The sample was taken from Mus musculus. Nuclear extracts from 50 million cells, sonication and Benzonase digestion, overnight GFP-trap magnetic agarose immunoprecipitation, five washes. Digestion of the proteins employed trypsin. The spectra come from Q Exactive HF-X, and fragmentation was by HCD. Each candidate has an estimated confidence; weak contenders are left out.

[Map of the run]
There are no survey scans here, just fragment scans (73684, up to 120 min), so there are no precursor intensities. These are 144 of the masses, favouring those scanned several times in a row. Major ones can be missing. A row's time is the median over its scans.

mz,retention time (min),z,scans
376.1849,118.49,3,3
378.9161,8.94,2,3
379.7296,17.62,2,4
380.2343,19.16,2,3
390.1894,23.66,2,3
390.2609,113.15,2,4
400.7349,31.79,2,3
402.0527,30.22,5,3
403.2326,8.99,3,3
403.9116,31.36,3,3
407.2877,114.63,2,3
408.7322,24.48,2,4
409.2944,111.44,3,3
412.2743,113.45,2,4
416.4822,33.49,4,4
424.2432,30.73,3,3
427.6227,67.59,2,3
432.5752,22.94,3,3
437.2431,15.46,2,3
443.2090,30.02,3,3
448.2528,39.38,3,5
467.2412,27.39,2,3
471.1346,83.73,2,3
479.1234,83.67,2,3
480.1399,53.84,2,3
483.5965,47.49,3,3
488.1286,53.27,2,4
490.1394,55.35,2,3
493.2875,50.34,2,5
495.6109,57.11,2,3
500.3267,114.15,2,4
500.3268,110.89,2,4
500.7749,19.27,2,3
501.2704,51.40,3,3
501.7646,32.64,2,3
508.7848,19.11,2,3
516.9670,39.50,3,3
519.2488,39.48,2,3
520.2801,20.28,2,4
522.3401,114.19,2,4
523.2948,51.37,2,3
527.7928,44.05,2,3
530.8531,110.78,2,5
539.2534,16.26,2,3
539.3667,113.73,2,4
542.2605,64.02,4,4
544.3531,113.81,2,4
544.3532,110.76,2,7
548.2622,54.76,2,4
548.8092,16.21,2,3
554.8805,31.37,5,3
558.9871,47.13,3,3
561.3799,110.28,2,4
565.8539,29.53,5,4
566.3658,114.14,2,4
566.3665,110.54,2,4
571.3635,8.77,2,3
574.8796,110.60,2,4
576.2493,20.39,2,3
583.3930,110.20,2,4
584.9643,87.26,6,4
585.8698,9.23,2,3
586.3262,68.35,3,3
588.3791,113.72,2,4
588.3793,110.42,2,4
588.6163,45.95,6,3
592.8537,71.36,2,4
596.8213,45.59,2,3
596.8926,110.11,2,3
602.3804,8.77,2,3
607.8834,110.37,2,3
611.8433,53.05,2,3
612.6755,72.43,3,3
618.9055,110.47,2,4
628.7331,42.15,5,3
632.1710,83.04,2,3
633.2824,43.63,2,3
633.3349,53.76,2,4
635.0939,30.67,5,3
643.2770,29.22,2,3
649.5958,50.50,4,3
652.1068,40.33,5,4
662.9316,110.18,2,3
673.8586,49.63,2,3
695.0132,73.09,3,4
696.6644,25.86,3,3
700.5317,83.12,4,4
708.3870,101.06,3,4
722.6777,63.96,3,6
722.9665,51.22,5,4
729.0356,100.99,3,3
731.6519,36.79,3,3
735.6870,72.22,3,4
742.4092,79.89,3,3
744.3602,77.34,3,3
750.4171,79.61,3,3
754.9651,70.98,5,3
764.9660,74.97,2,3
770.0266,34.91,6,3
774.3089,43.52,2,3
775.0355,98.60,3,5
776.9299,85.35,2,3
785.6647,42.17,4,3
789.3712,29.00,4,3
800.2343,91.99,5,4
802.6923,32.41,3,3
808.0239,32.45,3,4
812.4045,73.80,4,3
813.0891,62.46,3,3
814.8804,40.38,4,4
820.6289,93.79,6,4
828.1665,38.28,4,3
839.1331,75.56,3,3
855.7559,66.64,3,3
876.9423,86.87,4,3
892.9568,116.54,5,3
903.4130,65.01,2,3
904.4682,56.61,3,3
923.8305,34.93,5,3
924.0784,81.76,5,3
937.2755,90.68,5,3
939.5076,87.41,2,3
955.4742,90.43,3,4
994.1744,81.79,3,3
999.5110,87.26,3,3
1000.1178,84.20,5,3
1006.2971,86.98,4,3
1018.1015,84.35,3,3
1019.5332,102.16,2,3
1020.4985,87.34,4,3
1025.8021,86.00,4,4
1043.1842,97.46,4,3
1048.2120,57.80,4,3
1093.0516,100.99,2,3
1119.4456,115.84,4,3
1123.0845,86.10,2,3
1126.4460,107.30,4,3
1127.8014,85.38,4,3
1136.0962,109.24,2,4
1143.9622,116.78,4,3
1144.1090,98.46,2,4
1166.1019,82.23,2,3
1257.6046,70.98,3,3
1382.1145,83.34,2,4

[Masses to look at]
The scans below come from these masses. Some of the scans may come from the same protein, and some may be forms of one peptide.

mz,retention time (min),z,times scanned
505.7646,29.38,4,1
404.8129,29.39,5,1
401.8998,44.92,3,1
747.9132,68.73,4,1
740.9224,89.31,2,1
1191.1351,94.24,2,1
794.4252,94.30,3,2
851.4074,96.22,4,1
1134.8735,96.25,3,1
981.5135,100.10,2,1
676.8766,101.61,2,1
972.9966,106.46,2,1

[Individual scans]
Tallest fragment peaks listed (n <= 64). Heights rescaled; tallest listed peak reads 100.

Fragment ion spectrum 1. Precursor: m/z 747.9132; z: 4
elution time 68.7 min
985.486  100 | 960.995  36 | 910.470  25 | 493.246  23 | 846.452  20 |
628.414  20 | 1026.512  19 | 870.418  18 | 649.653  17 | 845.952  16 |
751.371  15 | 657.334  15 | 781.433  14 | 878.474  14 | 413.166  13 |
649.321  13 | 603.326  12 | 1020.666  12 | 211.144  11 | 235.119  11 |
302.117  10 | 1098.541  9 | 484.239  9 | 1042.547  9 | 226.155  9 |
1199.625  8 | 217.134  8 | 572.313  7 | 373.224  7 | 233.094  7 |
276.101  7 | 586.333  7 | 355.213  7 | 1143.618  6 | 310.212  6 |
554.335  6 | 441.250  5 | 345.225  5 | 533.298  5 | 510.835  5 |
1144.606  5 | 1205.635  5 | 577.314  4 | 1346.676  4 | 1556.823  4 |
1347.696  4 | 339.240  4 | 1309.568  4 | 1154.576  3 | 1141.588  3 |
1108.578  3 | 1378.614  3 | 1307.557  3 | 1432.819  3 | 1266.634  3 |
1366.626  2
Explained peaks: {"y6+": 751.371, "y8+ +PH": 985.486, "y8++": 493.246, "y10+ +TI": 1199.625, "y11+ +F": 1346.676, "y13+ +PL": 1556.823, "b2+ +KP": 226.155, "b3+ +F": 373.224, "b9+": 1020.666, "b9++": 510.835, "b13+": 1432.819, "y7-H2O+": 870.418, "y8-H2O++": 484.239, "b3-H2O+": 355.213, "a3+": 345.225, "internal-PLV": 310.212, "internal-KPL": 339.240, "internal-PGEE": 413.166, "internal-PFPLV": 554.335}
Leading candidate: KPFPLVKPLPGEEPLFTIPHTQEAFR
Confidence in the match: 90%
Next best: nothing close

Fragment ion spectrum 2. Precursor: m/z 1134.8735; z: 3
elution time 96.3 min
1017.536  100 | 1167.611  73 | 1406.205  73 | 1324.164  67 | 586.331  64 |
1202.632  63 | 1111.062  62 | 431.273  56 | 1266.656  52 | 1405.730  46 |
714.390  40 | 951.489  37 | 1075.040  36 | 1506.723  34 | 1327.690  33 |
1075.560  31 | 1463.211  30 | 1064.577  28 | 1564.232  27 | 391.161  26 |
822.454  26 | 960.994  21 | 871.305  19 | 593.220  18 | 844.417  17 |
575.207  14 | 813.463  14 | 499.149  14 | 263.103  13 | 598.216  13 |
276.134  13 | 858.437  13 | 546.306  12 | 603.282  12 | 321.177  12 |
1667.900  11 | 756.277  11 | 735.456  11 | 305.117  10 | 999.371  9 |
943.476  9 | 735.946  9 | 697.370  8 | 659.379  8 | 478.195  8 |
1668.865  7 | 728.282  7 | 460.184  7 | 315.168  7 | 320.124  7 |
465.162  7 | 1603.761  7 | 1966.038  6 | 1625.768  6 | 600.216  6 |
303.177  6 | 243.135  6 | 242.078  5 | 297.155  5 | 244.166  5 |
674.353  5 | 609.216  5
Explained peaks: {"y2+ +QR": 303.177, "y3+ +K": 431.273, "y4+ +D": 546.306, "y5+ +L": 659.379, "y6+ +Y": 822.454, "y7+ +E": 951.489, "y8+ +L": 1064.577, "y15++": 960.994, "y16++ +I": 1017.536, "y17++ +D": 1075.040, "y20++ +ALA": 1202.632, "y21++ +Q": 1266.656, "y22++ +D": 1324.164, "y24++ +DY": 1463.211, "y25++ +S": 1506.723, "y26++ +D": 1564.232, "b3+ +AGF": 276.134, "b4+ +D": 391.161, "b5+ +S": 478.195, "b6+ +D": 593.220, "b7+ +Y": 756.277, "b8+ +D": 871.305, "b9+ +Q": 999.371, "b5-H2O+": 460.184, "b6-H2O+": 575.207, "internal-LE": 243.135, "internal-FD": 263.103, "internal-GFD": 320.124, "internal-FDSD": 465.162}
Leading candidate: AGFDSDYDQALADIRENEQSLLEYLDKQR
Confidence in the match: 99%
Next best: nothing close

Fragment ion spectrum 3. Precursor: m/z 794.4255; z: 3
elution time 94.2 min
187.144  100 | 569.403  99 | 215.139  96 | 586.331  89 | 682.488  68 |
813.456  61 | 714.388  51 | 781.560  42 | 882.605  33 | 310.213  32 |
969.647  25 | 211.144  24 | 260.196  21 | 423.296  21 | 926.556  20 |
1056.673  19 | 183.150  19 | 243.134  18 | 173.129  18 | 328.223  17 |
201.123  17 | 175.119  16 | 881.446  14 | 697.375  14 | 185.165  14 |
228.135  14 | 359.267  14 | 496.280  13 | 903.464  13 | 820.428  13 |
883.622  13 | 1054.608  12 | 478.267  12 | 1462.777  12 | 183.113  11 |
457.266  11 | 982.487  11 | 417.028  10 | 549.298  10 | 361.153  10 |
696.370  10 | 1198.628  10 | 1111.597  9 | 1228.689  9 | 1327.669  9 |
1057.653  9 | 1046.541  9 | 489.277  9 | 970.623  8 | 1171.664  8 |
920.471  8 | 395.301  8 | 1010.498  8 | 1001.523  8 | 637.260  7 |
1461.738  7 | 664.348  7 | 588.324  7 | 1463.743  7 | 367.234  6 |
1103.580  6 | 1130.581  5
Explained peaks: {"y2+ +LK": 260.196, "y3+ +V": 359.267, "y5+ +PL": 569.403, "y6+ +L": 682.488, "y7+ +V": 781.560, "y8+ +T": 882.605, "y9+ +S": 969.647, "y10+ +S": 1056.673, "b2+ +TL": 215.139, "b3+ +L": 328.223, "b4+ +E": 457.266, "b8+": 881.446, "b9+ +T": 982.487, "b3-H2O+": 310.213, "b5-H2O+": 496.280, "a2+": 187.144, "internal-TV-CO": 173.129, "internal-TV-H2O": 183.113, "internal-LP-CO": 183.150, "internal-TV": 201.123, "internal-LP": 211.144, "internal-LE": 243.134, "internal-VLPL": 423.296}
Leading candidate: TLLEGGYFTGNGDSSTVLPLVLK
Confidence in the match: 99%
Next best: nothing close

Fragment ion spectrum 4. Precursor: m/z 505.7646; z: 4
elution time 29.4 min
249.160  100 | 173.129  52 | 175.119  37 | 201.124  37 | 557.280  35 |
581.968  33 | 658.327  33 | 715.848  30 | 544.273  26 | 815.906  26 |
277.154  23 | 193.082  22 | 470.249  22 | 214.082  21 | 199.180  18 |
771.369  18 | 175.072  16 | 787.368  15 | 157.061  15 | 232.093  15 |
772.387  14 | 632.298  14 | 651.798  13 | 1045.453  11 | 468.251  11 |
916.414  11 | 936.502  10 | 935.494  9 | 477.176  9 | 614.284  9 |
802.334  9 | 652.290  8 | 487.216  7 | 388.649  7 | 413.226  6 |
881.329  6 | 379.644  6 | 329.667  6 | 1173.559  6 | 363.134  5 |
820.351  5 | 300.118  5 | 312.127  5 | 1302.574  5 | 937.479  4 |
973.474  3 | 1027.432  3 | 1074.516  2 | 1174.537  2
Explained peaks: {"y1+ +R": 175.119, "y3+ +HT": 413.226, "y4+ +G": 470.249, "y5+ +S": 557.280, "y6+ +T": 658.327, "y6++": 329.667, "y7+ +E": 787.368, "y8+ +E": 916.414, "y9+ +E": 1045.453, "y10+ +K": 1173.559, "y11++ +E": 651.798, "y12++ +K": 715.848, "y13++ +L": 772.387, "y14++ +S": 815.906, "y14+++": 544.273, "y15+++ +L": 581.968, "b2+ +YL": 277.154, "a2+": 249.160, "internal-LS-CO": 173.129, "internal-LS": 201.124}
Leading candidate: YLLSLKEKEEETSGHTR
Confidence in the match: 99%
Next best: nothing close

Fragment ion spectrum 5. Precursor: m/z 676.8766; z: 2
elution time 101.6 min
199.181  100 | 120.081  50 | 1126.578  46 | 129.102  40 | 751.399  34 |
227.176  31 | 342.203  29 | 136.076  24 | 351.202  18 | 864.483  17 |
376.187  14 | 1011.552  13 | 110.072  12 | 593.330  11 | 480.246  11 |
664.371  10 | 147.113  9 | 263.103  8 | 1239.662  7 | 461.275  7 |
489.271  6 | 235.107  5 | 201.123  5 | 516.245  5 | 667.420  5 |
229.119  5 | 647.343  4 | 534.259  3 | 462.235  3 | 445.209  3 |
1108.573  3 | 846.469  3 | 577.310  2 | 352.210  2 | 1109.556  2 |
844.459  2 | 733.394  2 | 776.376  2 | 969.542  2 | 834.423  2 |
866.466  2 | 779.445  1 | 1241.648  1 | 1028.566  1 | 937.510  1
Explained peaks: {"y1+ +K": 147.113, "y3+ +GF": 351.202, "y4+ +E": 480.246, "y5+ +L": 593.330, "y6+ +A": 664.371, "y7+ +S": 751.399, "y8+ +L": 864.483, "y9+ +F": 1011.552, "y10+ +D": 1126.578, "y11+ +I": 1239.662, "b2+ +II": 227.176, "b3+ +D": 342.203, "b4+ +F": 489.271, "y1-H2O+": 129.102, "y4-H2O+": 462.235, "y6-NH3+": 647.343, "y7-H2O+": 733.394, "y8-H2O+": 846.469, "y10-H2O+": 1108.573, "y10-NH3+": 1109.556, "a2+": 199.181, "a4+": 461.275, "internal-LS": 201.123, "internal-ID": 229.119, "internal-DF-CO": 235.107, "internal-DF": 263.103, "internal-IDF": 376.187, "immonium F": 120.081}
Leading candidate: IIDFLSALEGFK
Confidence in the match: 99%
Next best: nothing close

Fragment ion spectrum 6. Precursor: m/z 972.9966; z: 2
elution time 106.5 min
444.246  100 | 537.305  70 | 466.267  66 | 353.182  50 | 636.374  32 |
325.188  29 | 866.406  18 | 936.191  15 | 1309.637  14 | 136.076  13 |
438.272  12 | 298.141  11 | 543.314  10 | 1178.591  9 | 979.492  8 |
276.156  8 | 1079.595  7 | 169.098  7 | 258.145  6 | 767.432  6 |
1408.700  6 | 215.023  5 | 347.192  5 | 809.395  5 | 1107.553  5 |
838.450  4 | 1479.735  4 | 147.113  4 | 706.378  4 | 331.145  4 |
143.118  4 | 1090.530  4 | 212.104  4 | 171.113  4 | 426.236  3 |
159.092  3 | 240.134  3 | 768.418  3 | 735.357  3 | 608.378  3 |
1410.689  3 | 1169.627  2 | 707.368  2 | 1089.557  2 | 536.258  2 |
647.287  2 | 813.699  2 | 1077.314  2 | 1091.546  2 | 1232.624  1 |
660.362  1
Explained peaks: {"y1+ +K": 147.113, "y2+ +E": 276.156, "y3+ +A": 347.192, "y4+ +P": 444.246, "y5+ +V": 543.314, "y6+ +Y": 706.378, "y7+ +C": 809.395, "y8+ +G": 866.406, "y9+ +L": 979.492, "y10+ +Q": 1107.553, "y11+ +A": 1178.591, "y12+ +M": 1309.637, "y13+ +V": 1408.700, "y14+ +A": 1479.735, "b4+": 353.182, "b5+ +L": 466.267, "b6+ +A": 537.305, "b7+ +V": 636.374, "b9+ +MA": 838.450, "b11+ +QL": 1079.595, "y2-H2O+": 258.145, "y4-H2O+": 426.236, "y10-NH3+": 1090.530, "a3+": 212.104, "a4+": 325.188, "a5+": 438.272, "a7+": 608.378, "internal-GL-CO": 143.118, "internal-PA": 169.098, "internal-GL": 171.113, "internal-PAE": 298.141, "internal-MAQ": 331.145, "immonium Y": 136.076}
Leading candidate: (-17.03)-QAGLLAVMAQLGCYVPAEK
Confidence in the match: 99%
Next best: nothing close

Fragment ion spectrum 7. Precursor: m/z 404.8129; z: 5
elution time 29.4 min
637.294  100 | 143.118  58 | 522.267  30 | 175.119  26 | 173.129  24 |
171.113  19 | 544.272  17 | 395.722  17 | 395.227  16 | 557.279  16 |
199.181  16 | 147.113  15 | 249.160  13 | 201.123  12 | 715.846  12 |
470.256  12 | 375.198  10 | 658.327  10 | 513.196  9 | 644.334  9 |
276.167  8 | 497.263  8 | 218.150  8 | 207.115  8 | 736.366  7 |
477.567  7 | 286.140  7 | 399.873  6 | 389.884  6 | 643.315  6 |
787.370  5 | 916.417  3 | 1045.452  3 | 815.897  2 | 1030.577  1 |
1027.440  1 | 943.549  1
The same neutral mass as scan 4, in a different charge state and at about the same time. Shared peaks include scan 4's y5+, y6+, y7+, y8+, y9+, y12++, y14++ and y14+++.
Explained peaks: {"y1+ +R": 175.119, "y2+ +T": 276.167, "y3++ +H": 207.115, "y5+ +SG": 557.279, "y6+ +T": 658.327, "y7+ +E": 787.370, "y8+ +E": 916.417, "y9+ +E": 1045.452, "y12++ +KEK": 715.846, "y12+++": 477.567, "y14++ +SL": 815.897, "y14+++": 544.272, "y9-H2O+": 1027.440, "a2+": 249.160}
Leading candidate: YLLSLKEKEEETSGHTR
Confidence in the match: 99%
Next best: nothing close

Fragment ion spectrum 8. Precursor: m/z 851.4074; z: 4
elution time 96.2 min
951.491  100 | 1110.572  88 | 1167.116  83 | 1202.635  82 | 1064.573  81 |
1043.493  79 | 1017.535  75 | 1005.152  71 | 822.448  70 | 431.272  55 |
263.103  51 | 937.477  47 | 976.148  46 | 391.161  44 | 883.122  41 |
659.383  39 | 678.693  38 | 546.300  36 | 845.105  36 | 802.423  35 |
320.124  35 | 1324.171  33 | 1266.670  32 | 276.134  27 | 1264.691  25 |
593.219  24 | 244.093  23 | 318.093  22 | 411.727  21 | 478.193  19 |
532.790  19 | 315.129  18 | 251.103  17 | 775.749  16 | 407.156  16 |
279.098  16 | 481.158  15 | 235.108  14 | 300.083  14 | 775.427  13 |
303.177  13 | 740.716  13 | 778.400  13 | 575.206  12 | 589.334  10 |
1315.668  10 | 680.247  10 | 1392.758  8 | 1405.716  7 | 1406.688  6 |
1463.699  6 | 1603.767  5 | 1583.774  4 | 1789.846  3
The same neutral mass as scan 2, at another charge and at about the same time. Shared peaks include that scan's y5+, y6+, y7+, y8+, y16++, y20++, y21++ and y22++.
Explained peaks: {"y2+ +QR": 303.177, "y3+ +K": 431.272, "y4+ +D": 546.300, "y5+ +L": 659.383, "y6+ +Y": 822.448, "y6++": 411.727, "y7+ +E": 951.491, "y8+ +L": 1064.573, "y8++": 532.790, "y9++ +L": 589.334, "y10+ +S": 1264.691, "y11+ +Q": 1392.758, "y16++": 1017.535, "y16+++": 678.693, "y18++ +AD": 1110.572, "y18+++": 740.716, "y19++ +L": 1167.116, "y19+++": 778.400, "y20++ +A": 1202.635, "y21++ +Q": 1266.670, "y22++ +D": 1324.171, "y22+++": 883.122, "y23++ +Y": 1405.716, "y23+++": 937.477, "b3+ +AGF": 276.134, "b4+ +D": 391.161, "b5+ +S": 478.193, "b6+ +D": 593.219, "y22-NH3++": 1315.668, "b6-H2O+": 575.206, "internal-FD-CO": 235.108, "internal-DQ": 244.093, "internal-DY-CO": 251.103, "internal-FD": 263.103, "internal-DY": 279.098, "internal-DSD-H2O": 300.083, "internal-DQA": 315.129, "internal-DSD": 318.093, "internal-GFD": 320.124, "internal-YDQ": 407.156, "internal-DSDY": 481.158}
Leading candidate: AGFDSDYDQALADIRENEQSLLEYLDKQR
Confidence in the match: 99%
Next best: nothing close

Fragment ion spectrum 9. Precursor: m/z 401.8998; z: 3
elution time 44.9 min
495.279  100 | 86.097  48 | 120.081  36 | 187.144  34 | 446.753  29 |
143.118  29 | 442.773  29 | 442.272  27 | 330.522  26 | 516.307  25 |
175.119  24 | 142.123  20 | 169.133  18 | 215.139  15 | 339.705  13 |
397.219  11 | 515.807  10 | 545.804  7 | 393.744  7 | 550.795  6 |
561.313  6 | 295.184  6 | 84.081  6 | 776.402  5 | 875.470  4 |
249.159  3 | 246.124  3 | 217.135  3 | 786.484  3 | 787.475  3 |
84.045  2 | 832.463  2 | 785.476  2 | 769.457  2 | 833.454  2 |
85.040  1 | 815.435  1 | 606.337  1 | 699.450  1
Explained peaks: {"y1+ +R": 175.119, "y5++": 339.705, "y6++ +D": 397.219, "y7++ +V": 446.753, "y8++ +P": 495.279, "y8+++": 330.522, "y9++ +T": 545.804, "b2+ +LT": 215.139, "y6-NH3+": 776.402, "y7-NH3+": 875.470, "a2+": 187.144, "immonium L/I": 86.097, "immonium F": 120.081}
Leading candidate: LTPVDRVFTR
Confidence in the match: 99%
Next best: nothing close

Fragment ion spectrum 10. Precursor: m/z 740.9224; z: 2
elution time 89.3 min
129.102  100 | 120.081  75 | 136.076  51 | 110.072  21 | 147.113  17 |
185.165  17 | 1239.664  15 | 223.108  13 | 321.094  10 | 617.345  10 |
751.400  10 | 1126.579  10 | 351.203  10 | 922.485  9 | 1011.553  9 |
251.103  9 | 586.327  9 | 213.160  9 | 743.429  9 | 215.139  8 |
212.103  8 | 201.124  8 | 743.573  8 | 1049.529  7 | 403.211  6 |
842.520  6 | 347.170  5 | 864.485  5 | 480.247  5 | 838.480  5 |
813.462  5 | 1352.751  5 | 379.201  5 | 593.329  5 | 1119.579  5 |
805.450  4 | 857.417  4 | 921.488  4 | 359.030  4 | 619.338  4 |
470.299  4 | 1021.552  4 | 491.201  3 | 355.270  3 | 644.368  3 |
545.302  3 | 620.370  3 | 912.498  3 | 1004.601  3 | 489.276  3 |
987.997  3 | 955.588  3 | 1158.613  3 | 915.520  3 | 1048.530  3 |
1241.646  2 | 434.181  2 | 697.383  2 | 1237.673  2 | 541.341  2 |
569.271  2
Compared with scan 5, this peptide measures about 128.09 Da heavier. Shared peaks include that scan's y3+, y4+, y5+, y7+, y8+, y9+, y10+ and y11+. Shifted by that mass: that scan's b2+ to 355.270 (b3+ here), b3+ to 470.299 (b4+ here).
Explained peaks: {"y1+ +K": 147.113, "y3+ +GF": 351.203, "y4+ +E": 480.247, "y5+ +L": 593.329, "y7+ +SA": 751.400, "y8+ +L": 864.485, "y9+ +F": 1011.553, "y10+ +D": 1126.579, "y11+ +I": 1239.664, "y12+ +I": 1352.751, "b3+ +KII": 355.270, "b4+ +D": 470.299, "y1-H2O+": 129.102, "immonium F": 120.081}
Leading candidate: KIIDFLSALEGFK
Confidence in the match: 99%
Next best: nothing close

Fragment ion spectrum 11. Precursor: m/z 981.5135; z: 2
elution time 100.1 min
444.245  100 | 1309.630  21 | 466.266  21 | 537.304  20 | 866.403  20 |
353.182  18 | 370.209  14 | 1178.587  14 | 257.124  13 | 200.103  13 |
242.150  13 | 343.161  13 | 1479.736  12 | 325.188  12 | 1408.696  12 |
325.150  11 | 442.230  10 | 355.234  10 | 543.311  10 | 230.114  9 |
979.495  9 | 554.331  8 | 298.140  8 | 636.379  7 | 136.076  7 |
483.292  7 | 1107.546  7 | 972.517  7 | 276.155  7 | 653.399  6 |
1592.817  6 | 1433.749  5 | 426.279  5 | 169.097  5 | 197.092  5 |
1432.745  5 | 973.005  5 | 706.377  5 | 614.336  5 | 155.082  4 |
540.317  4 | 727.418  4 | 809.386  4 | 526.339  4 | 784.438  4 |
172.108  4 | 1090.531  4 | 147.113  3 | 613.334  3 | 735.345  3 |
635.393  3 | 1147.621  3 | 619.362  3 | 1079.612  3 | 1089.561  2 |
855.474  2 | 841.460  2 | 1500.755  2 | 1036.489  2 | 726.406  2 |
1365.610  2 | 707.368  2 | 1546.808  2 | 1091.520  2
Relative to scan 6, this peptide measures about 17.03 Da heavier. The peaks in common include scan 6's y7+, y8+, y9+, y10+, y11+, y12+, y13+ and y14+. Shifted by that mass: scan 6's b4+ to 370.209, b5+ to 483.292, b6+ to 554.331, b7+ to 653.399, b9+ to 855.474.
Explained peaks: {"y1+ +K": 147.113, "y2+ +E": 276.155, "y4+ +PA": 444.245, "y5+ +V": 543.311, "y6+ +Y": 706.377, "y7+ +C": 809.386, "y8+ +G": 866.403, "y9+ +L": 979.495, "y10+ +Q": 1107.546, "y11+ +A": 1178.587, "y12+ +M": 1309.630, "y13+ +V": 1408.696, "y14+ +A": 1479.736, "y15+ +L": 1592.817, "b2+ +QA": 200.103, "b3+ +G": 257.124, "b4+ +L": 370.209, "b5+ +L": 483.292, "b6+ +A": 554.331, "b7+ +V": 653.399, "b8+ +M": 784.438, "b9+ +A": 855.474, "y10-NH3+": 1090.531, "b4-NH3+": 353.182, "b5-NH3+": 466.266, "b6-NH3+": 537.304, "b7-H2O+": 635.393, "a2+": 172.108, "precursor-NH3++": 973.005, "internal-PA": 169.097, "internal-QL": 242.150, "internal-PAE": 298.140, "internal-AGLL": 355.234, "immonium Y": 136.076}
Leading candidate: QAGLLAVMAQLGCYVPAEK
Confidence in the match: 99%
Next best: nothing close

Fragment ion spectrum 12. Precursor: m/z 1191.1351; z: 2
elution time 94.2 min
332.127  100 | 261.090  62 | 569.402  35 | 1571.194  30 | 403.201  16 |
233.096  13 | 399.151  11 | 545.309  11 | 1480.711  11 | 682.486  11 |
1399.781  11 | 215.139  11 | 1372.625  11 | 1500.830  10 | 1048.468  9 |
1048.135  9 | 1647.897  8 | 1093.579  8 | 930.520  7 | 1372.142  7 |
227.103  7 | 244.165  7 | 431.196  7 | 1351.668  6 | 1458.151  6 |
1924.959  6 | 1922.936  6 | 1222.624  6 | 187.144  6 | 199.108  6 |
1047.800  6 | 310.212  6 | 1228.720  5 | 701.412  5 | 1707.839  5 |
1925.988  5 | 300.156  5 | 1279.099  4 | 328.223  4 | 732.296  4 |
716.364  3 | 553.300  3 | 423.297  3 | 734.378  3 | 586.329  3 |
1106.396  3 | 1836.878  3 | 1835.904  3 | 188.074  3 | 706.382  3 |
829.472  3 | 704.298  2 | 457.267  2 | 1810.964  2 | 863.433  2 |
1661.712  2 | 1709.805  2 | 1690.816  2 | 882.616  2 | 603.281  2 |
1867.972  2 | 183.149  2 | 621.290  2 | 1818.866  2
Same neutral mass as scan 3, at another charge and at about the same time. Shared peaks include scan 3's b2+, b3+, b4+, y5+, y6+ and y8+.
Explained peaks: {"y5+": 569.402, "y6+ +L": 682.486, "y8+ +TV": 882.616, "y12+": 1228.720, "y14+ +GN": 1399.781, "y15+ +T": 1500.830, "y16+ +F": 1647.897, "y17+ +Y": 1810.964, "y18+ +G": 1867.972, "b2+ +TL": 215.139, "b3+ +L": 328.223, "b4+ +E": 457.267, "b7+ +GGY": 734.378, "b3-H2O+": 310.212, "b6-H2O+": 553.300, "b7-H2O+": 716.364, "b8-H2O+": 863.433, "a2+": 187.144, "a7+": 706.382, "internal-LEG": 300.156, "internal-VLPL": 423.297}
Leading candidate: TLLEGGYFTGNGDSSTVLPLVLK
Confidence in the match: 99%
Next best: nothing close

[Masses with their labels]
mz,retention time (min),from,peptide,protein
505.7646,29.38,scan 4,YLLSLKEKEEETSGHTR,Msh6
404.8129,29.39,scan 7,YLLSLKEKEEETSGHTR,Msh6
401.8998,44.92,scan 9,LTPVDRVFTR,Msh6
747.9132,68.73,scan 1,KPFPLVKPLPGEEPLFTIPHTQEAFR,Baz1b
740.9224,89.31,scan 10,KIIDFLSALEGFK,Msh6
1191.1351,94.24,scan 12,TLLEGGYFTGNGDSSTVLPLVLK,Msh6
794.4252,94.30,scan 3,TLLEGGYFTGNGDSSTVLPLVLK,Msh6
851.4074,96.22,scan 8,AGFDSDYDQALADIRENEQSLLEYLDKQR,Msh6
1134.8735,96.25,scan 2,AGFDSDYDQALADIRENEQSLLEYLDKQR,Msh6
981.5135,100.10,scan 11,QAGLLAVMAQLGCYVPAEK,Msh6
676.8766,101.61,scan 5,IIDFLSALEGFK,Msh6
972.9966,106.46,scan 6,(-17.03)-QAGLLAVMAQLGCYVPAEK,Msh6

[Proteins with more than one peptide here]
- Scans 2, 3, 4, 5, 6, 7, 8, 9, 10, 11 and 12: 7 peptides of DNA mismatch repair protein Msh6 (Msh6, P54276). These scans cover residues 537-553, 635-657, 851-863, 928-956, 1144-1162 and 1165-1174 of its 1358 residues.